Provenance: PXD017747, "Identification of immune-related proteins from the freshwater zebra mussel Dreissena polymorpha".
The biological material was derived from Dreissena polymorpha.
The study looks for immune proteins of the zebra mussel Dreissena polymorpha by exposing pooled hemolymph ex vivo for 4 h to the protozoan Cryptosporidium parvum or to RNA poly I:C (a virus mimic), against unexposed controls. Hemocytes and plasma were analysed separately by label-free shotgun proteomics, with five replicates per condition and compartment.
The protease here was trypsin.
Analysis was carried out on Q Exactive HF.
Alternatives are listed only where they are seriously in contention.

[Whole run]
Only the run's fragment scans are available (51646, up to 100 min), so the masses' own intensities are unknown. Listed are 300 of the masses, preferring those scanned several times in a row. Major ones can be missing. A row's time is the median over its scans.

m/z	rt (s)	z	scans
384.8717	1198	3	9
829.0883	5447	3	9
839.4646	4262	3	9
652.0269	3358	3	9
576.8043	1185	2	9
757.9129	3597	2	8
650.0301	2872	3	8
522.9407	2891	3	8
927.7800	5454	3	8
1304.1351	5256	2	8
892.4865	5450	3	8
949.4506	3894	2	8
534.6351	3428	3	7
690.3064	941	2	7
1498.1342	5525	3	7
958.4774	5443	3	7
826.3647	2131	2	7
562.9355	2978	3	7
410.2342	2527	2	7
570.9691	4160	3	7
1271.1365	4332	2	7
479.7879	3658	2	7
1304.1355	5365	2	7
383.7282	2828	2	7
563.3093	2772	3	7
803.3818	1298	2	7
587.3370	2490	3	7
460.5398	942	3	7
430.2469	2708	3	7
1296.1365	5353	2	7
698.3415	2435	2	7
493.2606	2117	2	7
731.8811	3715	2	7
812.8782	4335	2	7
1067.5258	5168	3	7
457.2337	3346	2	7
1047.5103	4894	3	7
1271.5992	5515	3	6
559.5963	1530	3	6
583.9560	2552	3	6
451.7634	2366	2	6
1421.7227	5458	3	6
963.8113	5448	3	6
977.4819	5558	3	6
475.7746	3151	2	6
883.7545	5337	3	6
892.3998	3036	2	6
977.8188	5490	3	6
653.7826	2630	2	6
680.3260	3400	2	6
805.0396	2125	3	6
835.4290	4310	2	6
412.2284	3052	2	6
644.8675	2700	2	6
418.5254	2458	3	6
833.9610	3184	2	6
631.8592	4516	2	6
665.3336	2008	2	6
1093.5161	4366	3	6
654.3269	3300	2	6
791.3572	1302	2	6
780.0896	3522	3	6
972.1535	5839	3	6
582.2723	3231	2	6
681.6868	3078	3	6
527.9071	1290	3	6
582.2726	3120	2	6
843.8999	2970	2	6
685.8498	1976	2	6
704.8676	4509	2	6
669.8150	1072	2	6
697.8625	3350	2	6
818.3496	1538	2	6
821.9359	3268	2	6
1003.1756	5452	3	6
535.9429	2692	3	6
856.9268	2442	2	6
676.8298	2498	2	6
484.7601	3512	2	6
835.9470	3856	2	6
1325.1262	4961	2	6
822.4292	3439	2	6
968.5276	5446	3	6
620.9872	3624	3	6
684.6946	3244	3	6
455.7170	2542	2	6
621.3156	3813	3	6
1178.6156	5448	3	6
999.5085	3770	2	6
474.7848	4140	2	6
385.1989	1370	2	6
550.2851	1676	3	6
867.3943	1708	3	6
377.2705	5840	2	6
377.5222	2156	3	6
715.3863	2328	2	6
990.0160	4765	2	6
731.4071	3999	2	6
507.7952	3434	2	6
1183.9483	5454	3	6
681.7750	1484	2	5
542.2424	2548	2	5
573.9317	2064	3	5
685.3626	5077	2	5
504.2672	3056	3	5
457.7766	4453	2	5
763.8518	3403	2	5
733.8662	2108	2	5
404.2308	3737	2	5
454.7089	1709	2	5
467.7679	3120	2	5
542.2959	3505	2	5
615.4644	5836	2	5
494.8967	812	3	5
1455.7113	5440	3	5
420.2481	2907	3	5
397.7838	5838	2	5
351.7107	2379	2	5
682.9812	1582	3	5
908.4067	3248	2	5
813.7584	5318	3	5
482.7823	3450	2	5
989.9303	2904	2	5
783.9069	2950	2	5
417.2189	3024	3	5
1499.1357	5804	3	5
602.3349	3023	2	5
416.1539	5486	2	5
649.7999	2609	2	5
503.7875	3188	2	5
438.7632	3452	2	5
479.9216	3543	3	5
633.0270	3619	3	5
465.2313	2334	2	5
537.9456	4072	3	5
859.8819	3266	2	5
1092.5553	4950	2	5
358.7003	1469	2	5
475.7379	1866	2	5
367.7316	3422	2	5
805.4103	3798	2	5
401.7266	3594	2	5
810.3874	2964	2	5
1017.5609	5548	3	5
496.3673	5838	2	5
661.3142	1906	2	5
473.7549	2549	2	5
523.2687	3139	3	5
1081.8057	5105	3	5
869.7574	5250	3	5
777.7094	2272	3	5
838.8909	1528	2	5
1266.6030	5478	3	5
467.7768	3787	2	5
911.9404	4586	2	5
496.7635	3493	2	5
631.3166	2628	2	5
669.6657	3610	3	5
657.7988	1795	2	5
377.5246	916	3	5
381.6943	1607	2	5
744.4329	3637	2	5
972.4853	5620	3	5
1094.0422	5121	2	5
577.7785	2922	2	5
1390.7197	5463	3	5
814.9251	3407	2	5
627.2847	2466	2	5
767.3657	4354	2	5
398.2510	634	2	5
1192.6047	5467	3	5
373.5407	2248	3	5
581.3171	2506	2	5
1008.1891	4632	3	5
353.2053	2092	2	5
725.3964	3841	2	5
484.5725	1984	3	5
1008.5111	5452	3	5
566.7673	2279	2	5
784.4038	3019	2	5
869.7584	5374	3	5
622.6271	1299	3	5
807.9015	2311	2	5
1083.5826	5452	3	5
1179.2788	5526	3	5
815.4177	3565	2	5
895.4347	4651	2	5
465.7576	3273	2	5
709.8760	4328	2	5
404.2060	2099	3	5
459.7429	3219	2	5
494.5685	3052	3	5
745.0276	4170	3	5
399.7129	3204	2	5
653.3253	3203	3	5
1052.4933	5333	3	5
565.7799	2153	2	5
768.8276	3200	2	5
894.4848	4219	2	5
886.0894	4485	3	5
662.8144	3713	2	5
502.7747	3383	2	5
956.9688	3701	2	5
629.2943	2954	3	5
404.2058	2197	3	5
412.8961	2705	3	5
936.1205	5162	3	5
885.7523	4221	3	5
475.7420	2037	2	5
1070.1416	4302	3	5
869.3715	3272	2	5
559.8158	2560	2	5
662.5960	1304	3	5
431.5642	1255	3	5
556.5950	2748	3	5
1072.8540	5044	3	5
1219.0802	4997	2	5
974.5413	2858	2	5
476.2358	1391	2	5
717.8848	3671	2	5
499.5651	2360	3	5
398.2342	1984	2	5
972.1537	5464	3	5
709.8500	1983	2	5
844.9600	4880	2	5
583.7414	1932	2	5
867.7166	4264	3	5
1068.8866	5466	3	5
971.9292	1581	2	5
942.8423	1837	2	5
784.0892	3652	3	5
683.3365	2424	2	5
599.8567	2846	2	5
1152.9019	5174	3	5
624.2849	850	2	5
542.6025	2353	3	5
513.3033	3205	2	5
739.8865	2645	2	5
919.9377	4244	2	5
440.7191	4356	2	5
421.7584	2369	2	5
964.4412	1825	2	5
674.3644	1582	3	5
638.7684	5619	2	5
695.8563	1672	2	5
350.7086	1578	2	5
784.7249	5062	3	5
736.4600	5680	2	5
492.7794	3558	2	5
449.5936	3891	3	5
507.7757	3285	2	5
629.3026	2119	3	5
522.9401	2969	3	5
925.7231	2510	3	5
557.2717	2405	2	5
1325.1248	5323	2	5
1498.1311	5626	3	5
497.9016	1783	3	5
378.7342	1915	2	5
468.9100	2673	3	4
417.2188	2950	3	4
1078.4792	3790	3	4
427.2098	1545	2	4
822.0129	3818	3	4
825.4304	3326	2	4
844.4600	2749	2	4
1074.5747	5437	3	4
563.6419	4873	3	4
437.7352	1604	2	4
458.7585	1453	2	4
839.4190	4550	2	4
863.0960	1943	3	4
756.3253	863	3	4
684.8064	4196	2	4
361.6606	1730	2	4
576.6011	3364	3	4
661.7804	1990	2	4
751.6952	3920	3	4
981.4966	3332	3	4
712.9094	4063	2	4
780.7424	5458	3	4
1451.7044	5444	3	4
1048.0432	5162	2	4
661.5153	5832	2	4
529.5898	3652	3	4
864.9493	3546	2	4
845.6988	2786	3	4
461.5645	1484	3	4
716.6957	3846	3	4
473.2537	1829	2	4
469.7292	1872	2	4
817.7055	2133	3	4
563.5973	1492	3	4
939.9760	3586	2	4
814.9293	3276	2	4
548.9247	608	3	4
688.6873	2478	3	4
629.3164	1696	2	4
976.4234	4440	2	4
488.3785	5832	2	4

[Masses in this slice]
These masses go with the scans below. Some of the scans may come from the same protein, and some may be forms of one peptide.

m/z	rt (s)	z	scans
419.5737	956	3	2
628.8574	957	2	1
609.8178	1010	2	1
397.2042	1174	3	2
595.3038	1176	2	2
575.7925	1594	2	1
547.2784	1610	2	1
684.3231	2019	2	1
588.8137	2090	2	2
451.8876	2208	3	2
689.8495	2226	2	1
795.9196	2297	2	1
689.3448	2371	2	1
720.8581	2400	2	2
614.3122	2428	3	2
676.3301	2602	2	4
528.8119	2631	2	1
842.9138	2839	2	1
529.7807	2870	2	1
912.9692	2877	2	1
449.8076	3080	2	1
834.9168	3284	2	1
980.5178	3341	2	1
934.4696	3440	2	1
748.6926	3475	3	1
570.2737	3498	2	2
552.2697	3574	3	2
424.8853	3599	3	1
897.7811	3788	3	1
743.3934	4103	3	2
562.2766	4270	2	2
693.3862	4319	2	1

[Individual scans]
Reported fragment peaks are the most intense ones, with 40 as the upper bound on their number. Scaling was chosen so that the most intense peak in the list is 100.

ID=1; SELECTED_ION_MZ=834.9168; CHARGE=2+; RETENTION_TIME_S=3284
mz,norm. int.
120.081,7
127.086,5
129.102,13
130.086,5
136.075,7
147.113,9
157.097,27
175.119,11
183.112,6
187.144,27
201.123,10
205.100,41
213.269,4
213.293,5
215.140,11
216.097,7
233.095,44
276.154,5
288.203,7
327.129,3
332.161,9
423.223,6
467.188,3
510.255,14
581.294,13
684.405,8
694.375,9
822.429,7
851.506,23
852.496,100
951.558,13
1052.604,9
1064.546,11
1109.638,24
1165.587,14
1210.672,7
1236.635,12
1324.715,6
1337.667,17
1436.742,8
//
Peptide call: TMVTATNQQLASFEK, very strong, 99%
Protein: Fibrinogen C-terminal domain-containing protein (DPMN_177885, A0A9D4EDV8)
Explained peaks: 147.113 [y1] | 276.154 [y2] | 423.223 [y3] | 510.255 [y4] | 581.294 [y5] | 694.375 [y6] | 822.429 [y7] | 1064.546 [y9] | 1165.587 [y10] | 1236.635 [y11] | 1337.667 [y12] | 1436.742 [y13] | 233.095 [b2] | 332.161 [b3] | 129.102 [y1-H2O] | 130.086 [y1-NH3] | 205.100 [a2] | 183.112 [int(VT-H2O)] | 201.123 [int(VT)] | 216.097 [int(TN)] | 120.081 [F immonium]

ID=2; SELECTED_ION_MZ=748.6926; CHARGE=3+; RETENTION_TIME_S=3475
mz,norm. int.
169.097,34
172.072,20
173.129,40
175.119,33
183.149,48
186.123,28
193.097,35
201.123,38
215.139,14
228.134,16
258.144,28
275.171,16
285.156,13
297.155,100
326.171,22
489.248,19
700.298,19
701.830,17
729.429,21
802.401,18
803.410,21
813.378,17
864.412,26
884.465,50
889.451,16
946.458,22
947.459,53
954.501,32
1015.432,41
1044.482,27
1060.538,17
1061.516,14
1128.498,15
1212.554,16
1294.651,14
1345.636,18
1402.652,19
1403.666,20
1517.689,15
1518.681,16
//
Peptide call: GYPAQPIDGPGFC[Carbamidomethyl]PHEFVQK, strong, 90%
Protein: Beta-hexosaminidase (DPMN_038219, A0A9D4MGN2)
Explained peaks: 275.171 [y2] | 884.465 [y7] | 1044.482 [y8] | 1345.636 [y11] | 1402.652 [y12] | 701.830 [y12++] | 1517.689 [y13] | 864.412 [y15++] | 258.144 [y2-NH3] | 193.097 [a2] | 297.155 [int(PAQ)] | 326.171 [int(PID)] | 1403.666 [y12 isotope] | 1518.681 [y13 isotope]

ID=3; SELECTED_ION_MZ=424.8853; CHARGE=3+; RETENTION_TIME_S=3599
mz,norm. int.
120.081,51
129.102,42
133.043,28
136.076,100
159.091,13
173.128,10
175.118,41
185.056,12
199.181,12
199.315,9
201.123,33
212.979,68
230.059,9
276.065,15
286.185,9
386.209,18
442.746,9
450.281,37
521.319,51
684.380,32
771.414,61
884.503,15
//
Peptide call: C[Carbamidomethyl]DILSYAFKR, very strong, 99%
Protein: Beta-hexosaminidase (DPMN_038219, A0A9D4MGN2)
Explained peaks: 175.118 [y1] | 450.281 [y3] | 521.319 [y4] | 684.380 [y5] | 771.414 [y6] | 386.209 [y6++] | 884.503 [y7] | 442.746 [y7++] | 276.065 [b2] | 286.185 [y2-NH3] | 133.043 [a1] | 173.128 [int(LS-CO)] | 201.123 [int(LS)] | 120.081 [F immonium] | 136.076 [Y immonium]

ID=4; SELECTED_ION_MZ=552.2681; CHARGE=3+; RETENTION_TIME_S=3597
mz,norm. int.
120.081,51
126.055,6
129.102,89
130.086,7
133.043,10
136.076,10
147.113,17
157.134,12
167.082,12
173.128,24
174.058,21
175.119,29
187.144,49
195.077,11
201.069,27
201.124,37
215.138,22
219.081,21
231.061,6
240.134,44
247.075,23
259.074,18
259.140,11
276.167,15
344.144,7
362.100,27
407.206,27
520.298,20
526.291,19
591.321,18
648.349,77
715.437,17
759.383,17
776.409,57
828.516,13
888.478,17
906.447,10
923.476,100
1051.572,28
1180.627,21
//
Peptide call: MDDIEKFQGAIMTR, very strong, 99%
Protein: Fibrinogen C-terminal domain-containing protein (DPMN_177885, A0A9D4EDV8)
Explained peaks: 175.119 [y1] | 276.167 [y2] | 407.206 [y3] | 648.349 [y6] | 776.409 [y7] | 923.476 [y8] | 1051.572 [y9] | 526.291 [y9++] | 247.075 [b2] | 362.100 [b3] | 259.140 [y2-NH3] | 759.383 [y7-NH3] | 906.447 [y8-NH3] | 219.081 [a2] | 231.061 [int(DD)] | 344.144 [int(DDI)] | 120.081 [F immonium]

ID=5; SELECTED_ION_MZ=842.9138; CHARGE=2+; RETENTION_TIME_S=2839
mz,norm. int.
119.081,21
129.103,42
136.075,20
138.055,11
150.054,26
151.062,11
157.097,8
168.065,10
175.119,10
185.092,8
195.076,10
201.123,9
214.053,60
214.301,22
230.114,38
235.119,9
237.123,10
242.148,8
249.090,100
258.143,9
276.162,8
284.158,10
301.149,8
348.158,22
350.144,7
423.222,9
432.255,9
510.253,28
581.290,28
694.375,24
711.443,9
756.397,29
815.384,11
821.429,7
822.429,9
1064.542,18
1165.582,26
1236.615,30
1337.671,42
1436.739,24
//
Compared with scan 1, this peptide measures about 15.99 Da heavier. The peaks in common include scan 1's y5, y6, y7, y9, y10, y11, y12 and y13. Shifted by that mass: that scan's b2 to 249.090, b3 to 348.158.
Peptide call: TM[Oxidation]VTATNQQLASFEK, very strong, 99%
Protein: Fibrinogen C-terminal domain-containing protein (DPMN_177885, A0A9D4EDV8)
Explained peaks: 423.222 [y3] | 510.253 [y4] | 581.290 [y5] | 694.375 [y6] | 822.429 [y7] | 1064.542 [y9] | 1165.582 [y10] | 1236.615 [y11] | 1337.671 [y12] | 1436.739 [y13] | 249.090 [b2] | 348.158 [b3] | 129.103 [y1-H2O] | 258.143 [y2-H2O] | 185.092 [b2-CH4SO] | 284.158 [b3-CH4SO] | 201.123 [int(VT)] | 242.148 [int(QL)]

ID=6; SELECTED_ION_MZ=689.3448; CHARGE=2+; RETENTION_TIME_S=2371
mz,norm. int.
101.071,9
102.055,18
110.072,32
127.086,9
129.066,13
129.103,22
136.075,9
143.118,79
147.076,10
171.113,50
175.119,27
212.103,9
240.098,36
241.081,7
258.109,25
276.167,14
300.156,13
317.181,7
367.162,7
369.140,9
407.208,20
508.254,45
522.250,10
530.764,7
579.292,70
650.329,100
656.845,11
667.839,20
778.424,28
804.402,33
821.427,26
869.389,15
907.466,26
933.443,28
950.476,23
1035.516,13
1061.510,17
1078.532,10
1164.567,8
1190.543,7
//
Peptide call: GLEQEK[Carbamyl]AATMTR, strong, 90%
Protein: Fibrinogen C-terminal domain-containing protein (DPMN_177885, A0A9D4EDV8)
Explained peaks: 175.119 [y1] | 276.167 [y2] | 407.208 [y3] | 508.254 [y4] | 579.292 [y5] | 650.329 [y6] | 821.427 [y7] | 950.476 [y8] | 1078.532 [y9] | 171.113 [b2] | 300.156 [b3] | 804.402 [y7-NH3] | 933.443 [y8-NH3] | 1061.510 [y9-NH3] | 530.764 [y9-H2O++] | 1190.543 [y10-NH3] | 143.118 [a2] | 240.098 [int(EQ-H2O)] | 258.109 [int(EQ)] | 101.071 [Q immonium] | 102.055 [E immonium]

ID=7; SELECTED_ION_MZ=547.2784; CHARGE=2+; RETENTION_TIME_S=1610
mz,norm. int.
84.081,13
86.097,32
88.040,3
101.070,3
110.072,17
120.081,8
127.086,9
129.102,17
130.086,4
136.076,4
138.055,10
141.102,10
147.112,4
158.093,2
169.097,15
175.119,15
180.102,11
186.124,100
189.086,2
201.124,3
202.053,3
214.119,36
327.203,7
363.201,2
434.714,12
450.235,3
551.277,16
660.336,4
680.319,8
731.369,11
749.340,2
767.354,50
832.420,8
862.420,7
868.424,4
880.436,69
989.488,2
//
Peptide call: no peptide assigned

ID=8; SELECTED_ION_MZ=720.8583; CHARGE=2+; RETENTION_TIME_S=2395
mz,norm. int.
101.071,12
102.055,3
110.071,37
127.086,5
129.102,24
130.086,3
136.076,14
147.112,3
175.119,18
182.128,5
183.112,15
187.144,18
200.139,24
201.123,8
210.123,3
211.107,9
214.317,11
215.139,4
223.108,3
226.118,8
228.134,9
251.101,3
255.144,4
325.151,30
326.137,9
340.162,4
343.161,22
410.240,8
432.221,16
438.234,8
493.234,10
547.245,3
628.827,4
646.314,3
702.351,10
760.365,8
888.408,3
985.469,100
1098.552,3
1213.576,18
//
Peptide call: QVDIPQNVDQER, very strong, 99%
Protein: SHSP domain-containing protein (DPMN_007994, A0A9D4RWX0)
Explained peaks: 175.119 [y1] | 432.221 [y3] | 547.245 [y4] | 646.314 [y5] | 760.365 [y6] | 888.408 [y7] | 985.469 [y8] | 493.234 [y8++] | 1098.552 [y9] | 1213.576 [y10] | 228.134 [b2] | 343.161 [b3] | 210.123 [b2-H2O] | 211.107 [b2-NH3] | 325.151 [b3-H2O] | 326.137 [b3-NH3] | 438.234 [b4-H2O] | 101.071 [a1] | 200.139 [a2] | 226.118 [int(PQ)] | 340.162 [int(PQN)] | 102.055 [E immonium]

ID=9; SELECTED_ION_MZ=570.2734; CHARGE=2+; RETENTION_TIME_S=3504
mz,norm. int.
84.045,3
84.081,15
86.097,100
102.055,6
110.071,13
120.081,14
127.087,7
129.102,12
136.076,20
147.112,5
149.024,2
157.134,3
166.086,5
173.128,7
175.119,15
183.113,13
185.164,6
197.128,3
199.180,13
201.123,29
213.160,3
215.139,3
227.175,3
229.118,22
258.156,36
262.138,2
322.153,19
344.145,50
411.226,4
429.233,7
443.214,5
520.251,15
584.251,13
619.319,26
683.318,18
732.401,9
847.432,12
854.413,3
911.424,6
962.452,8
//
Peptide call: LDDIVFDM[Oxidation]R, very strong, 99%
Protein: a variant or close relative of Fibrinogen C-terminal domain-containing protein (DPMN_177885, A0A9D4EDV8)
Explained peaks: 175.119 [y1] | 322.153 [y2] | 584.251 [y4] | 683.318 [y5] | 911.424 [y7] | 229.118 [b2] | 344.145 [b3] | 258.156 [y2-CH4SO] | 520.251 [y4-CH4SO] | 619.319 [y5-CH4SO] | 732.401 [y6-CH4SO] | 847.432 [y7-CH4SO] | 962.452 [y8-CH4SO] | 201.123 [a2] | 185.164 [int(IV-CO)] | 213.160 [int(IV)] | 443.214 [int(DDIV)] | 86.097 [L/I immonium] | 120.081 [F immonium]

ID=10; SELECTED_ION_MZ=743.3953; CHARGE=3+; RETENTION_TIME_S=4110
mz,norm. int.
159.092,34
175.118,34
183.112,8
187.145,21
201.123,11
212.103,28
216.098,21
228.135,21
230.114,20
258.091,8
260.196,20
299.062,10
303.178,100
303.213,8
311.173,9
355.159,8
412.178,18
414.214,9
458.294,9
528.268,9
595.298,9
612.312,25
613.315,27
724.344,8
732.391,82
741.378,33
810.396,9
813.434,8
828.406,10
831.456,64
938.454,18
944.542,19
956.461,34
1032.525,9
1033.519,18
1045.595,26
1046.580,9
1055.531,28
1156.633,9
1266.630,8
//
Peptide call: NFHTLQSQVQTLVGTQADLK, very strong, 99%
Protein: Fibrinogen C-terminal domain-containing protein (DPMN_177885, A0A9D4EDV8)
Explained peaks: 260.196 [y2] | 732.391 [y7] | 831.456 [y8] | 944.542 [y9] | 1045.595 [y10] | 613.315 [b5] | 741.378 [b6] | 828.406 [b7] | 956.461 [b8] | 1055.531 [b9] | 528.268 [b9++] | 813.434 [y8-H2O] | 1156.633 [y11-NH3] | 595.298 [b5-H2O] | 724.344 [b6-NH3] | 810.396 [b7-H2O] | 938.454 [b8-H2O] | 1266.630 [b11-H2O] | 1032.525 [b19-H2O++] | 212.103 [int(QT-H2O)] | 216.098 [int(QS)] | 228.135 [int(QV)] | 230.114 [int(QT)]

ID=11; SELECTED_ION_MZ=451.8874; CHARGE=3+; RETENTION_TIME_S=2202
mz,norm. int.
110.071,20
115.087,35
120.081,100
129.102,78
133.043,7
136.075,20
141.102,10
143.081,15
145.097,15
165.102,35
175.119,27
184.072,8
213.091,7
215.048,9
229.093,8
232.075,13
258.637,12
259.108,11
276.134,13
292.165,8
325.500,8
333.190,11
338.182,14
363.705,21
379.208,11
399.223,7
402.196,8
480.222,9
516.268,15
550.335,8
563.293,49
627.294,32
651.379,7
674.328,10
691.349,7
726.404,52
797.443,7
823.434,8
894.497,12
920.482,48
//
Peptide call: AC[Carbamidomethyl]NNPAPLHFGR, very strong, 99%
Protein: a variant or close relative of Fibrinogen C-terminal domain-containing protein (DPMN_177885, A0A9D4EDV8)
Explained peaks: 175.119 [y1] | 379.208 [y3] | 516.268 [y4] | 258.637 [y4++] | 726.404 [y6] | 363.705 [y6++] | 797.443 [y7] | 399.223 [y7++] | 894.497 [y8] | 232.075 [b2] | 110.071 [H immonium] | 120.081 [F immonium] | 133.043 [C(cam) immonium]

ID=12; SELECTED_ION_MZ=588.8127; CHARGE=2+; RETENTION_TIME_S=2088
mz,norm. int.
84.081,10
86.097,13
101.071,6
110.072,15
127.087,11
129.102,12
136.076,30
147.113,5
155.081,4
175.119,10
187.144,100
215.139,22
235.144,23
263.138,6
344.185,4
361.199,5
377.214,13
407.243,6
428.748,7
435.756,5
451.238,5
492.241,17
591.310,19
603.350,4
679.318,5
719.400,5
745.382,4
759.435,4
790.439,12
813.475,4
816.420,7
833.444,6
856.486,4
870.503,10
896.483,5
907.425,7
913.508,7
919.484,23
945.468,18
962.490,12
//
Peptide call: TIEAK[Carbamyl]VDTTR, moderate, 80%
Protein: Fibrinogen C-terminal domain-containing protein (DPMN_177885, A0A9D4EDV8), if the peptide is right
Explained peaks: 175.119 [y1] | 377.214 [y3] | 492.241 [y4] | 591.310 [y5] | 833.444 [y7] | 962.490 [y8] | 215.139 [b2] | 344.185 [b3] | 451.238 [b8++] | 745.382 [y6-NH3] | 816.420 [y7-NH3] | 945.468 [y8-NH3] | 187.144 [a2] | 86.097 [L/I immonium]

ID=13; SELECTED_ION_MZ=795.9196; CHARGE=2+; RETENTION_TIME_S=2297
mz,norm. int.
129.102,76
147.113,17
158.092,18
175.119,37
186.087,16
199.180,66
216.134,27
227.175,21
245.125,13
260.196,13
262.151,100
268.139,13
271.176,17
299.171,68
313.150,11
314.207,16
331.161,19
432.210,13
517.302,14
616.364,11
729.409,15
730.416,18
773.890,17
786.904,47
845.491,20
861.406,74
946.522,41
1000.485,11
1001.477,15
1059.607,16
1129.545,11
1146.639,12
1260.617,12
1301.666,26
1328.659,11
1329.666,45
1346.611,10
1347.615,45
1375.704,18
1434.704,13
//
Peptide call: SKDNSITTQVQELK, very strong, 99%
Protein: Fibrinogen C-terminal domain-containing protein (DPMN_177885, A0A9D4EDV8)
Explained peaks: 147.113 [y1] | 260.196 [y2] | 517.302 [y4] | 616.364 [y5] | 946.522 [y8] | 1059.607 [y9] | 1146.639 [y10] | 1375.704 [y12] | 216.134 [b2] | 331.161 [b3] | 129.102 [y1-H2O] | 313.150 [b3-H2O] | 786.904 [prec-H2O++]

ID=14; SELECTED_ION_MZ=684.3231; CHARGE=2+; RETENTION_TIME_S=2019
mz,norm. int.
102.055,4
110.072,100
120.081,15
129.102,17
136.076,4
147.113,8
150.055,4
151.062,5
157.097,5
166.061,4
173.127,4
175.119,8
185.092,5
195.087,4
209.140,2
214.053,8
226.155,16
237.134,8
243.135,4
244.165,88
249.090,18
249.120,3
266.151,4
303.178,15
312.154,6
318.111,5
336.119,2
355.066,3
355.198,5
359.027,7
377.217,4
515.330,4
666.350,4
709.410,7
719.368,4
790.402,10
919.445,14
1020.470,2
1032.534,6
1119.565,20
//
Peptide call: TM[Oxidation]SIEAQVDTTR, strong, 90%
Protein: Fibrinogen C-terminal domain-containing protein (DPMN_177885, A0A9D4EDV8)
Explained peaks: 175.119 [y1] | 377.217 [y3] | 719.368 [y6] | 790.402 [y7] | 919.445 [y8] | 1032.534 [y9] | 1119.565 [y10] | 249.090 [b2] | 336.119 [b3] | 185.092 [b2-CH4SO] | 318.111 [b3-H2O] | 102.055 [E immonium]

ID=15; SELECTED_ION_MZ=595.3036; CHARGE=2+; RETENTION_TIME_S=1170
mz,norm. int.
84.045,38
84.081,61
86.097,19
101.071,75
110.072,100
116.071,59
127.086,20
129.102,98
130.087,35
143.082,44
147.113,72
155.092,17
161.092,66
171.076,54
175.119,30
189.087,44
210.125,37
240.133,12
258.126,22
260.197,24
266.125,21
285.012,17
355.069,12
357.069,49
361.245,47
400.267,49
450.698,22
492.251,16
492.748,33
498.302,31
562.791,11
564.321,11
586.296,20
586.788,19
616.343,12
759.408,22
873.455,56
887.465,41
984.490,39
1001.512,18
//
Peptide call: STQNNFHTLK, very strong, 99%
Protein: a variant or close relative of Fibrinogen C-terminal domain-containing protein (DPMN_177885, A0A9D4EDV8)
Explained peaks: 147.113 [y1] | 260.197 [y2] | 361.245 [y3] | 498.302 [y4] | 759.408 [y6] | 873.455 [y7] | 1001.512 [y8] | 189.087 [b2] | 129.102 [y1-H2O] | 130.087 [y1-NH3] | 984.490 [y8-NH3] | 492.251 [y8-H2O++] | 492.748 [y8-NH3++] | 171.076 [b2-H2O] | 161.092 [a2] | 586.296 [prec-H2O++] | 586.788 [prec-NH3++] | 84.045 [Q-NH3 immonium] | 84.081 [K-NH3 immonium] | 86.097 [L/I immonium] | 101.071 [Q immonium] | 110.072 [H immonium]

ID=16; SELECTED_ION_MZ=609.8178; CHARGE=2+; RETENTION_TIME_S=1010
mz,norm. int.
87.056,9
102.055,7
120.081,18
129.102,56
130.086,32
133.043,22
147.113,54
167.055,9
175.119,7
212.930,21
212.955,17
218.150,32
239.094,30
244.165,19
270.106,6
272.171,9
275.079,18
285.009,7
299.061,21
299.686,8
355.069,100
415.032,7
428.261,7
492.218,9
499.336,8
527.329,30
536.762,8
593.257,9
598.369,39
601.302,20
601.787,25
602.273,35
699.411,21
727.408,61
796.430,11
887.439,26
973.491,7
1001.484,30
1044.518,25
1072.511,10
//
Peptide call: RLSAVAEC[Carbamidomethyl]NAK, very strong, 99%
Protein: Fibrinogen C-terminal domain-containing protein (DPMN_177885, A0A9D4EDV8)
Explained peaks: 147.113 [y1] | 218.150 [y2] | 492.218 [y4] | 428.261 [b4] | 527.329 [b5] | 598.369 [b6] | 299.686 [b6++] | 727.408 [b7] | 887.439 [b8] | 1001.484 [b9] | 1072.511 [b10] | 536.762 [b10++] | 129.102 [y1-H2O] | 130.086 [y1-NH3] | 1044.518 [y10-H2O] | 499.336 [a5] | 699.411 [a7] | 973.491 [a9] | 601.302 [prec-NH3++] | 275.079 [int(C[Carbamidomethyl]N)] | 87.056 [N immonium] | 102.055 [E immonium] | 133.043 [C(cam) immonium]

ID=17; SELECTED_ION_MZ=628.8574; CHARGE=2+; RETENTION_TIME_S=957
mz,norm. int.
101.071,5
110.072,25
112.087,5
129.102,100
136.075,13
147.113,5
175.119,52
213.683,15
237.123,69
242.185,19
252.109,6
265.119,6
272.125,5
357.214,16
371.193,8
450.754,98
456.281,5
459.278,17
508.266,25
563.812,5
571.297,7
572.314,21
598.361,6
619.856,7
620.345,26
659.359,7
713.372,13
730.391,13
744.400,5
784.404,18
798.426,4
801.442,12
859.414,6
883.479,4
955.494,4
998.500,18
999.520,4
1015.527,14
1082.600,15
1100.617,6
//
Peptide call: LKDVAAAEAGRR, very strong, 99%
Protein: Fibrinogen C-terminal domain-containing protein (DPMN_177885, A0A9D4EDV8)
Explained peaks: 175.119 [y1] | 459.278 [y4] | 659.359 [y6] | 730.391 [y7] | 801.442 [y8] | 450.754 [y9++] | 1015.527 [y10] | 508.266 [y10++] | 572.314 [y11++] | 242.185 [b2] | 357.214 [b3] | 456.281 [b4] | 598.361 [b6] | 798.426 [b8] | 1082.600 [b11] | 571.297 [y5-NH3] | 713.372 [y7-NH3] | 784.404 [y8-NH3] | 883.479 [y9-NH3] | 998.500 [y10-NH3] | 563.812 [y11-NH3++] | 619.856 [prec-H2O++] | 620.345 [prec-NH3++] | 272.125 [int(AAE)] | 112.087 [R-NH3 immonium]

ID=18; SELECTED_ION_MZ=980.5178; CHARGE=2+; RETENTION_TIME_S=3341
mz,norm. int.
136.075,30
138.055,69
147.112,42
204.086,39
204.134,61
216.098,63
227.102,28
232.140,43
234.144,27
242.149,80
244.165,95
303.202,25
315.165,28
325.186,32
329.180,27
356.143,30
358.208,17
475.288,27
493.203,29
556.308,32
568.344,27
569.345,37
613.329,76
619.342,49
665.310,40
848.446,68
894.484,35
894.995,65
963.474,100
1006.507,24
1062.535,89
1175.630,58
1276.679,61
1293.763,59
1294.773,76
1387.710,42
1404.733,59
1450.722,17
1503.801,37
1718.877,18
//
Peptide call: LQSQVQTLVDTQGSLQSK, very strong, 99%
Protein: a variant or close relative of Fibrinogen C-terminal domain-containing protein (DPMN_177885, A0A9D4EDV8)
Explained peaks: 147.112 [y1] | 234.144 [y2] | 475.288 [y4] | 619.342 [y6] | 848.446 [y8] | 963.474 [y9] | 1062.535 [y10] | 1175.630 [y11] | 1276.679 [y12] | 1404.733 [y13] | 1503.801 [y14] | 1718.877 [y16] | 242.149 [b2] | 329.180 [b3] | 556.308 [b5] | 1387.710 [y13-NH3] | 216.098 [int(QS)] | 315.165 [int(SQV)]

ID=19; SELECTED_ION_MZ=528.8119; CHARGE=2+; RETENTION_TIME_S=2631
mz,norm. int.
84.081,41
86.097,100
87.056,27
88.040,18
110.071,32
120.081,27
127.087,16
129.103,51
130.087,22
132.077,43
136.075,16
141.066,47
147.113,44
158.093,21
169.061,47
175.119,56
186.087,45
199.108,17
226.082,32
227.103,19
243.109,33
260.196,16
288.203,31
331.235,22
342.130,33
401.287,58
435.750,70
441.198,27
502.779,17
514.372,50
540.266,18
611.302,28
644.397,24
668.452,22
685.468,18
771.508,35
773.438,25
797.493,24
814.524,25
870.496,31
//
Peptide call: NQEK[Carbamyl]ILLR, strong, 90%
Protein: a variant or close relative of Fibrinogen C-terminal domain-containing protein (DPMN_177885, A0A9D4EDV8)
Explained peaks: 175.119 [y1] | 288.203 [y2] | 401.287 [y3] | 514.372 [y4] | 685.468 [y5] | 243.109 [b2] | 158.093 [y1-NH3] | 668.452 [y5-NH3] | 797.493 [y6-NH3] | 226.082 [b2-NH3] | 87.056 [a1] | 86.097 [L/I immonium]

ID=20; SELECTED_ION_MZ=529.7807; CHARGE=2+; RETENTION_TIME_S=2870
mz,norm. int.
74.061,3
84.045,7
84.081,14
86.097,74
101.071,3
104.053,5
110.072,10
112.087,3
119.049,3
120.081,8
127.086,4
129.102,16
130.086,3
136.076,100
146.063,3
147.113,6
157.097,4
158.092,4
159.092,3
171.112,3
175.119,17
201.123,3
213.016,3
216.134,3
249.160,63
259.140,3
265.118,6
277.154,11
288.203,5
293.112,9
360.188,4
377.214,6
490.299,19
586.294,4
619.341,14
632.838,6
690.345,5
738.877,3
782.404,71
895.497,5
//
Peptide call: YIYEITTR, very strong, 99%
Protein: Fibrinogen C-terminal domain-containing protein (DPMN_177885, A0A9D4EDV8)
Explained peaks: 175.119 [y1] | 377.214 [y3] | 490.299 [y4] | 619.341 [y5] | 782.404 [y6] | 895.497 [y7] | 277.154 [b2] | 158.092 [y1-NH3] | 360.188 [y3-NH3] | 249.160 [a2] | 265.118 [int(YE-CO)] | 293.112 [int(YE)] | 74.061 [T immonium] | 84.045 [E-H2O immonium] | 86.097 [L/I immonium] | 112.087 [R-NH3 immonium] | 136.076 [Y immonium]

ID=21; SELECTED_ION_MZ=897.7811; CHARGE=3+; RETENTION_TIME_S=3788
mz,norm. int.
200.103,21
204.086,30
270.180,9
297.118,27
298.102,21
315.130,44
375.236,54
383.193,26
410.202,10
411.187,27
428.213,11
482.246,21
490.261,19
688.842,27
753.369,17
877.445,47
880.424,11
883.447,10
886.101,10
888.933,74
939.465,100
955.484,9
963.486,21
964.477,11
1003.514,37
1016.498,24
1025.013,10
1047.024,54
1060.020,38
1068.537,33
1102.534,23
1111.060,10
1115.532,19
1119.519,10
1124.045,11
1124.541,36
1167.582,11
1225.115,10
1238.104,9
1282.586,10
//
Peptide call: QADLQSK[Carbamyl]TGTIEAQVDTTRDDISR, strong, 85%
Protein: a variant or close relative of Fibrinogen C-terminal domain-containing protein (DPMN_177885, A0A9D4EDV8)
Explained peaks: 375.236 [y3] | 490.261 [y4] | 963.486 [y8] | 482.246 [y8++] | 688.842 [y12++] | 753.369 [y13++] | 888.933 [y16++] | 939.465 [y17++] | 1025.013 [y18++] | 1068.537 [y19++] | 200.103 [b2] | 315.130 [b3] | 428.213 [b4] | 880.424 [y16-NH3++] | 1016.498 [y18-NH3++] | 1060.020 [y19-NH3++] | 1124.045 [y20-NH3++] | 1238.104 [y22-NH3++] | 297.118 [b3-H2O] | 298.102 [b3-NH3] | 410.202 [b4-H2O] | 411.187 [b4-NH3]

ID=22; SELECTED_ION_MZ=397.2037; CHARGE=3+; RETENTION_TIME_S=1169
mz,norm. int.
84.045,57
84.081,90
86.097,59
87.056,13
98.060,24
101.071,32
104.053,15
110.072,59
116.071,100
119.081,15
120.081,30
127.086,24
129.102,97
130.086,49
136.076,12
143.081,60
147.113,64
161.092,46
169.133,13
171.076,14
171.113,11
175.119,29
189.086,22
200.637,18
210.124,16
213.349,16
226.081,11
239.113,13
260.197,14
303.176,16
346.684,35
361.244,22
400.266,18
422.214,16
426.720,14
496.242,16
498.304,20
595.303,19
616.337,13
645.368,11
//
The same neutral mass as scan 15, at another charge and at about the same time. The peaks in common include that scan's b2, y1, y2, y3 and y4.
Peptide call: STQNNFHTLK, very strong, 99%
Protein: a variant or close relative of Fibrinogen C-terminal domain-containing protein (DPMN_177885, A0A9D4EDV8)
Explained peaks: 147.113 [y1] | 260.197 [y2] | 361.244 [y3] | 498.304 [y4] | 645.368 [y5] | 189.086 [b2] | 129.102 [y1-H2O] | 130.086 [y1-NH3] | 171.076 [b2-H2O] | 161.092 [a2] | 595.303 [prec++] | 84.045 [Q-NH3 immonium] | 84.081 [K-NH3 immonium] | 86.097 [L/I immonium] | 87.056 [N immonium] | 101.071 [Q immonium] | 110.072 [H immonium] | 120.081 [F immonium]

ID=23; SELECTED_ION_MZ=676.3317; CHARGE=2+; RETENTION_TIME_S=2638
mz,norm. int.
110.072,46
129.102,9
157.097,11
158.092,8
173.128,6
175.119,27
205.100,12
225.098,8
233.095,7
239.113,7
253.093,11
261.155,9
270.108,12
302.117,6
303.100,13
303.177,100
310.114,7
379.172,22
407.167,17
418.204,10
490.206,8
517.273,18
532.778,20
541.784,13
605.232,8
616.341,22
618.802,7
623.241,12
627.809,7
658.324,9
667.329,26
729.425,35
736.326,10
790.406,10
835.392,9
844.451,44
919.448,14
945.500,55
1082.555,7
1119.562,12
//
Relative to scan 14, the neutral mass is about 15.98 Da lighter. Recurring here: that scan's y1, y7, y8 and y10.
Peptide call: TMSIEAQVDTTR, strong, 90%
Protein: Fibrinogen C-terminal domain-containing protein (DPMN_177885, A0A9D4EDV8)
Explained peaks: 175.119 [y1] | 790.406 [y7] | 919.448 [y8] | 1119.562 [y10] | 233.095 [b2] | 158.092 [y1-NH3] | 302.117 [b3-H2O] | 205.100 [a2] | 667.329 [prec-H2O++]

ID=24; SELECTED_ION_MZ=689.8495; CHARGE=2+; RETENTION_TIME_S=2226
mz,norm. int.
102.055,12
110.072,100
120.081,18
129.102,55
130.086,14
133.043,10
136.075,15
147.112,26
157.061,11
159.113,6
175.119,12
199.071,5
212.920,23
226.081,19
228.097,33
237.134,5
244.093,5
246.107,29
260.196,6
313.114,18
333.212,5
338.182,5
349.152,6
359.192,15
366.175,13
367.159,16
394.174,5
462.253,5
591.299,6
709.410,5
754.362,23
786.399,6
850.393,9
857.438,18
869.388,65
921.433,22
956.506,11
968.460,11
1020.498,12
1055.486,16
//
Peptide call: SSALVAAM[Oxidation]EQEVK, strong, 90%
Protein: a variant or close relative of Fibrinogen C-terminal domain-containing protein (DPMN_177885, A0A9D4EDV8)
Explained peaks: 147.112 [y1] | 850.393 [y7] | 921.433 [y8] | 1020.498 [y9] | 246.107 [b3] | 359.192 [b4] | 129.102 [y1-H2O] | 130.086 [y1-NH3] | 786.399 [y7-CH4SO] | 857.438 [y8-CH4SO] | 956.506 [y9-CH4SO] | 157.061 [b2-H2O] | 228.097 [b3-H2O] | 102.055 [E immonium]

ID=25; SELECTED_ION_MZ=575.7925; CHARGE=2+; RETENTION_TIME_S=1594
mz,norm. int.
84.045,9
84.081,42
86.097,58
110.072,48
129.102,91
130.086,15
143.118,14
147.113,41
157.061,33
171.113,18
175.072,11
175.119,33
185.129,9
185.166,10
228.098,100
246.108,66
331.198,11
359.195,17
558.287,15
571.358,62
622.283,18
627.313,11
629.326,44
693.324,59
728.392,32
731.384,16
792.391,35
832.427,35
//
Peptide call: SSALVAAM[Oxidation]EQK, very strong, 99%
Protein: Fibrinogen C-terminal domain-containing protein (DPMN_177885, A0A9D4EDV8)
Explained peaks: 147.113 [y1] | 622.283 [y5] | 693.324 [y6] | 792.391 [y7] | 175.072 [b2] | 246.108 [b3] | 359.195 [b4] | 129.102 [y1-H2O] | 130.086 [y1-NH3] | 558.287 [y5-CH4SO] | 629.326 [y6-CH4SO] | 728.392 [y7-CH4SO] | 157.061 [b2-H2O] | 228.098 [b3-H2O] | 331.198 [a4] | 143.118 [int(VA-CO)] | 171.113 [int(VA)] | 185.129 [int(AL)] | 84.045 [E-H2O immonium] | 84.081 [K-NH3 immonium] | 86.097 [L/I immonium]

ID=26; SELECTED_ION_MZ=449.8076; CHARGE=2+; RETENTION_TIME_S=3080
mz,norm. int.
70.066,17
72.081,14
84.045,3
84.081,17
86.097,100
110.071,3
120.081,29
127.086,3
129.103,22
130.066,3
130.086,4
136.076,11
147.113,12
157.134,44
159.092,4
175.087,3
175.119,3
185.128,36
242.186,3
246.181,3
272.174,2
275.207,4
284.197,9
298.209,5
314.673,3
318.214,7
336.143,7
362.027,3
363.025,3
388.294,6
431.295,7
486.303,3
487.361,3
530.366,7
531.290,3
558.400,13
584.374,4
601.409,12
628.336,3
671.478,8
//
Peptide call: ALIAVIK[Carbamyl]K, strong, 90%
Protein: Fibrinogen C-terminal domain-containing protein (DPMN_177885, A0A9D4EDV8)
Explained peaks: 147.113 [y1] | 318.214 [y2] | 431.295 [y3] | 530.366 [y4] | 601.409 [y5] | 185.128 [b2] | 298.209 [b3] | 129.103 [y1-H2O] | 130.086 [y1-NH3] | 584.374 [y5-NH3] | 157.134 [a2] | 284.197 [int(IAV)] | 72.081 [V immonium] | 84.081 [K-NH3 immonium] | 86.097 [L/I immonium]

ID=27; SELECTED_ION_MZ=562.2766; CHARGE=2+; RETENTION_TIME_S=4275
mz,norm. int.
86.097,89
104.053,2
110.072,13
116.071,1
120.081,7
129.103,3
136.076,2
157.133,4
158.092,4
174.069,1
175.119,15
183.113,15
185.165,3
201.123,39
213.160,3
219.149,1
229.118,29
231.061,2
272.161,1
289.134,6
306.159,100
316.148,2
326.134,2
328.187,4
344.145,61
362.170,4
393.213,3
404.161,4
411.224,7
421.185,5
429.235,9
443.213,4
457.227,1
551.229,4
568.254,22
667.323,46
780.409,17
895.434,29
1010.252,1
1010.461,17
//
Against scan 9, the neutral mass is about 15.99 Da lighter. The peaks in common include that scan's b2, b3 and y1. Moved by the same mass: scan 9's y2 to 306.159, y4 to 568.254, y5 to 667.323, y7 to 895.434.
Peptide call: LDDIVFDMR, very strong, 99%
Protein: a variant or close relative of Fibrinogen C-terminal domain-containing protein (DPMN_177885, A0A9D4EDV8)
Explained peaks: 175.119 [y1] | 306.159 [y2] | 421.185 [y3] | 568.254 [y4] | 667.323 [y5] | 780.409 [y6] | 895.434 [y7] | 1010.461 [y8] | 229.118 [b2] | 344.145 [b3] | 457.227 [b4] | 158.092 [y1-NH3] | 289.134 [y2-NH3] | 404.161 [y3-NH3] | 551.229 [y4-NH3] | 326.134 [b3-H2O] | 201.123 [a2] | 316.148 [a3] | 429.235 [a4] | 185.165 [int(IV-CO)] | 213.160 [int(IV)] | 231.061 [int(DD)] | 328.187 [int(DIV)] | 362.170 [int(VFD)] | 443.213 [int(DDIV)] | 86.097 [L/I immonium] | 104.053 [M immonium] | 120.081 [F immonium]

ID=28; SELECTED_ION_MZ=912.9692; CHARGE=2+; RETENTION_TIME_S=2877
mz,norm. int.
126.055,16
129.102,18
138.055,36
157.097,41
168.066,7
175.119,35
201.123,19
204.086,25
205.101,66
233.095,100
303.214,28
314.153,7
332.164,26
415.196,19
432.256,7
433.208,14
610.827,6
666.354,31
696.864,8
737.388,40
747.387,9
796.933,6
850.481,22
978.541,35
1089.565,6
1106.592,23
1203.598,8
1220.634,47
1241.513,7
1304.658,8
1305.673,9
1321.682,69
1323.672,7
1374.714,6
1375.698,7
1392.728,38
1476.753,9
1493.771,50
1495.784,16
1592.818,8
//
Compared with scan 1, the neutral mass is about 156.10 Da heavier. The peaks in common include scan 1's b2 and b3. Shifted by that mass: that scan's y1 to 303.214 (y2 here), y2 to 432.256 (y3 here), y4 to 666.354 (y5 here), y5 to 737.388 (y6 here), y6 to 850.481 (y7 here).
Peptide call: TMVTATNQQLASFEKR, very strong, 99%
Protein: Fibrinogen C-terminal domain-containing protein (DPMN_177885, A0A9D4EDV8)
Explained peaks: 175.119 [y1] | 303.214 [y2] | 432.256 [y3] | 666.354 [y5] | 737.388 [y6] | 850.481 [y7] | 978.541 [y8] | 1106.592 [y9] | 1220.634 [y10] | 610.827 [y10++] | 1321.682 [y11] | 1392.728 [y12] | 696.864 [y12++] | 1493.771 [y13] | 747.387 [y13++] | 1592.818 [y14] | 796.933 [y14++] | 233.095 [b2] | 332.164 [b3] | 433.208 [b4] | 1089.565 [y9-NH3] | 1203.598 [y10-NH3] | 1304.658 [y11-NH3] | 1374.714 [y12-H2O] | 1375.698 [y12-NH3] | 1476.753 [y13-NH3] | 314.153 [b3-H2O] | 415.196 [b4-H2O] | 205.101 [a2] | 201.123 [int(VT)] | 1305.673 [y11-NH3 isotope]

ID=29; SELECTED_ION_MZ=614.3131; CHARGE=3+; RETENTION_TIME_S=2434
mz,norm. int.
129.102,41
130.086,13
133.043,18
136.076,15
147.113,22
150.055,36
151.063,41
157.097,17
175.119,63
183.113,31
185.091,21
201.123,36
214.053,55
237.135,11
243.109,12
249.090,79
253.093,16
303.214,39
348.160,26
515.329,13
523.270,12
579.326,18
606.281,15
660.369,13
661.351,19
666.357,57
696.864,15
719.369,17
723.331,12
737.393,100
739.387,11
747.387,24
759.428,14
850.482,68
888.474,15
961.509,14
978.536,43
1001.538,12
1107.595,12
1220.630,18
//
Compared with scan 28, this peptide measures about 15.99 Da heavier. The peaks in common include that scan's y2, y5, y6, y7, y8, y10, y12++ and y13++. Shifted by that mass: that scan's b2 to 249.090, b3 to 348.160.
Peptide call: TM[Oxidation]VTATNQQLASFEKR, very strong, 99%
Protein: Fibrinogen C-terminal domain-containing protein (DPMN_177885, A0A9D4EDV8)
Explained peaks: 175.119 [y1] | 303.214 [y2] | 579.326 [y4] | 666.357 [y5] | 737.393 [y6] | 850.482 [y7] | 978.536 [y8] | 1220.630 [y10] | 661.351 [y11++] | 696.864 [y12++] | 747.387 [y13++] | 249.090 [b2] | 348.160 [b3] | 961.509 [y8-NH3] | 185.091 [b2-CH4SO] | 183.113 [int(VT-H2O)] | 201.123 [int(VT)] | 243.109 [int(NQ)]

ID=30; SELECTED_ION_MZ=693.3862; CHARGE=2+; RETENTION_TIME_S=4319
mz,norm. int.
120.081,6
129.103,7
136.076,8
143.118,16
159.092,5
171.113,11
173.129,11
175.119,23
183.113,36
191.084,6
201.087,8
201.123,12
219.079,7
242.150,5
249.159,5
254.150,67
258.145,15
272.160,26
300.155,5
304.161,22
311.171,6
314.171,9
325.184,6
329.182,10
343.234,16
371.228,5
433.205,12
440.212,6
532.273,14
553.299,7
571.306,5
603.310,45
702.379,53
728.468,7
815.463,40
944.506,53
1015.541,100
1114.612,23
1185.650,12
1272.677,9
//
Peptide call: LSAVAELVAVEER, very strong, 99%
Protein: a variant or close relative of Fibrinogen C-terminal domain-containing protein (DPMN_177885, A0A9D4EDV8)
Explained peaks: 175.119 [y1] | 304.161 [y2] | 433.205 [y3] | 532.273 [y4] | 603.310 [y5] | 702.379 [y6] | 815.463 [y7] | 944.506 [y8] | 1015.541 [y9] | 1114.612 [y10] | 1185.650 [y11] | 1272.677 [y12] | 201.123 [b2] | 272.160 [b3] | 371.228 [b4] | 571.306 [b6] | 183.113 [b2-H2O] | 254.150 [b3-H2O] | 553.299 [b6-H2O] | 173.129 [a2] | 343.234 [a4] | 143.118 [int(AV-CO)] | 171.113 [int(AV)] | 201.087 [int(AE)] | 242.150 [int(AVA)] | 258.145 [int(SAV)] | 300.155 [int(VAE)] | 314.171 [int(AEL)] | 329.182 [int(SAVA)]

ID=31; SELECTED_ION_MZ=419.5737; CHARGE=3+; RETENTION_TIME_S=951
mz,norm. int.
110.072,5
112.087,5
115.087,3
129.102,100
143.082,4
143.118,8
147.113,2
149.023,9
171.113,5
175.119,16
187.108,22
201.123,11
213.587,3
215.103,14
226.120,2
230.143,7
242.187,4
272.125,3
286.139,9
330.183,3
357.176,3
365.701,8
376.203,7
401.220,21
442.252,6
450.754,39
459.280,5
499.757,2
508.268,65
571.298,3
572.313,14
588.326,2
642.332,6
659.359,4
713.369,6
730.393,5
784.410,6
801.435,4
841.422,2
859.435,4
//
Same neutral mass as scan 17, in a different charge state and at about the same time. Recurring here: that scan's y1, y4, y6, y7, y8, y9++, y10++ and y11++.
Peptide call: LKDVAAAEAGRR, very strong, 99%
Protein: Fibrinogen C-terminal domain-containing protein (DPMN_177885, A0A9D4EDV8)
Explained peaks: 175.119 [y1] | 459.280 [y4] | 230.143 [y4++] | 588.326 [y5] | 659.359 [y6] | 330.183 [y6++] | 730.393 [y7] | 365.701 [y7++] | 801.435 [y8] | 401.220 [y8++] | 450.754 [y9++] | 508.268 [y10++] | 572.313 [y11++] | 242.187 [b2] | 442.252 [y4-NH3] | 571.298 [y5-NH3] | 642.332 [y6-NH3] | 713.369 [y7-NH3] | 784.410 [y8-NH3] | 499.757 [y10-NH3++] | 115.087 [int(AA-CO)] | 143.082 [int(AA)] | 143.118 [int(VA-CO)] | 171.113 [int(VA)] | 187.108 [int(DV-CO)] | 215.103 [int(DV)] | 272.125 [int(AAE)] | 286.139 [int(DVA)] | 357.176 [int(DVAA)] | 112.087 [R-NH3 immonium]

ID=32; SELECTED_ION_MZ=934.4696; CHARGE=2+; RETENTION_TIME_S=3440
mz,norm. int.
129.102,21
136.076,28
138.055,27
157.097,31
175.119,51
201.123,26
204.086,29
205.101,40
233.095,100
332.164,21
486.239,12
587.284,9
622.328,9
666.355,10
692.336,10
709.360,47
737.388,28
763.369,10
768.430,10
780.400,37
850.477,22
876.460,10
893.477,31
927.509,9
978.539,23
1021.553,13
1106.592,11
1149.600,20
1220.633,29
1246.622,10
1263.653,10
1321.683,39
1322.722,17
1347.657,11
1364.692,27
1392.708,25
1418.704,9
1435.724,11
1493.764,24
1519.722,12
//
Against scan 28, this peptide measures about 43.00 Da heavier. The peaks in common include scan 28's b2, b3 and y1. Shifted by that mass: scan 28's y5 to 709.360, y6 to 780.400, y7 to 893.477, y8 to 1021.553, y9 to 1149.600.
Peptide call: TMVTATNQQLASFEK[Carbamyl]R, moderate, 75%
Protein: Fibrinogen C-terminal domain-containing protein (DPMN_177885, A0A9D4EDV8), if the peptide is right
Explained peaks: 175.119 [y1] | 622.328 [y4] | 709.360 [y5] | 780.400 [y6] | 893.477 [y7] | 1021.553 [y8] | 1149.600 [y9] | 1263.653 [y10] | 1364.692 [y11] | 1435.724 [y12] | 233.095 [b2] | 332.164 [b3] | 1246.622 [b12] | 692.336 [y5-NH3] | 763.369 [y6-NH3] | 876.460 [y7-NH3] | 1347.657 [y11-NH3] | 1418.704 [y12-NH3] | 1519.722 [y13-NH3] | 486.239 [b5-H2O] | 587.284 [b6-H2O] | 205.101 [a2] | 201.123 [int(VT)]

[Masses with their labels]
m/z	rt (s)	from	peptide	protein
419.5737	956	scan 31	LKDVAAAEAGRR	Fibrinogen C-terminal domain-containing protein (A0A9D4EDV8)
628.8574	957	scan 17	LKDVAAAEAGRR	Fibrinogen C-terminal domain-containing protein (A0A9D4EDV8)
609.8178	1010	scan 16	RLSAVAEC[Carbamidomethyl]NAK	Fibrinogen C-terminal domain-containing protein (A0A9D4EDV8)
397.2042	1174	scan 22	STQNNFHTLK	a variant or close relative of Fibrinogen C-terminal domain-containing protein (A0A9D4EDV8)
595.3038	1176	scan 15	STQNNFHTLK	a variant or close relative of Fibrinogen C-terminal domain-containing protein (A0A9D4EDV8)
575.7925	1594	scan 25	SSALVAAM[Oxidation]EQK	Fibrinogen C-terminal domain-containing protein (A0A9D4EDV8)
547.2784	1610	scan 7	not assigned	-
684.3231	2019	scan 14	TM[Oxidation]SIEAQVDTTR	Fibrinogen C-terminal domain-containing protein (A0A9D4EDV8)
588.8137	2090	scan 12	TIEAK[Carbamyl]VDTTR (uncertain)	Fibrinogen C-terminal domain-containing protein (A0A9D4EDV8), if the peptide is right
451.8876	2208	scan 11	AC[Carbamidomethyl]NNPAPLHFGR	a variant or close relative of Fibrinogen C-terminal domain-containing protein (A0A9D4EDV8)
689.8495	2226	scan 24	SSALVAAM[Oxidation]EQEVK	a variant or close relative of Fibrinogen C-terminal domain-containing protein (A0A9D4EDV8)
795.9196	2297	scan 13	SKDNSITTQVQELK	Fibrinogen C-terminal domain-containing protein (A0A9D4EDV8)
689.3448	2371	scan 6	GLEQEK[Carbamyl]AATMTR	Fibrinogen C-terminal domain-containing protein (A0A9D4EDV8)
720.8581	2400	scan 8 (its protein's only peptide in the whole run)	QVDIPQNVDQER	SHSP domain-containing protein (A0A9D4RWX0) (rests on one peptide)
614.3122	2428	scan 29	TM[Oxidation]VTATNQQLASFEKR	Fibrinogen C-terminal domain-containing protein (A0A9D4EDV8)
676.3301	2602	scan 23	TMSIEAQVDTTR	Fibrinogen C-terminal domain-containing protein (A0A9D4EDV8)
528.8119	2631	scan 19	NQEK[Carbamyl]ILLR	a variant or close relative of Fibrinogen C-terminal domain-containing protein (A0A9D4EDV8)
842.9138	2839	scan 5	TM[Oxidation]VTATNQQLASFEK	Fibrinogen C-terminal domain-containing protein (A0A9D4EDV8)
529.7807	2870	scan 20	YIYEITTR	Fibrinogen C-terminal domain-containing protein (A0A9D4EDV8)
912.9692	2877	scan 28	TMVTATNQQLASFEKR	Fibrinogen C-terminal domain-containing protein (A0A9D4EDV8)
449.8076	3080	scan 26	ALIAVIK[Carbamyl]K	Fibrinogen C-terminal domain-containing protein (A0A9D4EDV8)
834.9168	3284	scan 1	TMVTATNQQLASFEK	Fibrinogen C-terminal domain-containing protein (A0A9D4EDV8)
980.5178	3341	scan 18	LQSQVQTLVDTQGSLQSK	a variant or close relative of Fibrinogen C-terminal domain-containing protein (A0A9D4EDV8)
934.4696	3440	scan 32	TMVTATNQQLASFEK[Carbamyl]R (uncertain)	Fibrinogen C-terminal domain-containing protein (A0A9D4EDV8), if the peptide is right
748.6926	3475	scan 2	GYPAQPIDGPGFC[Carbamidomethyl]PHEFVQK	Beta-hexosaminidase (A0A9D4MGN2)
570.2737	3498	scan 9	LDDIVFDM[Oxidation]R	a variant or close relative of Fibrinogen C-terminal domain-containing protein (A0A9D4EDV8)
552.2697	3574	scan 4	MDDIEKFQGAIMTR	Fibrinogen C-terminal domain-containing protein (A0A9D4EDV8)
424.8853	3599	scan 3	C[Carbamidomethyl]DILSYAFKR	Beta-hexosaminidase (A0A9D4MGN2)
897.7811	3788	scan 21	QADLQSK[Carbamyl]TGTIEAQVDTTRDDISR	a variant or close relative of Fibrinogen C-terminal domain-containing protein (A0A9D4EDV8)
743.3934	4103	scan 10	NFHTLQSQVQTLVGTQADLK	Fibrinogen C-terminal domain-containing protein (A0A9D4EDV8)
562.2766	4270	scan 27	LDDIVFDMR	a variant or close relative of Fibrinogen C-terminal domain-containing protein (A0A9D4EDV8)
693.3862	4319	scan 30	LSAVAELVAVEER	a variant or close relative of Fibrinogen C-terminal domain-containing protein (A0A9D4EDV8)

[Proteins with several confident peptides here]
- Scans 1, 4, 5, 6, 9, 10, 11, 13, 14, 15, 16, 17, 18, 19, 20, 21, 22, 23, 24, 25, 26, 27, 28, 29, 30 and 31: 20 peptides of Fibrinogen C-terminal domain-containing protein (DPMN_177885, A0A9D4EDV8) or of its close relatives. Scans 12 and 32 may belong here too.
- Scans 2 and 3: 2 peptides of Beta-hexosaminidase (DPMN_038219, A0A9D4MGN2). These scans cover residues 71-80 and 540-559 of its 559 residues.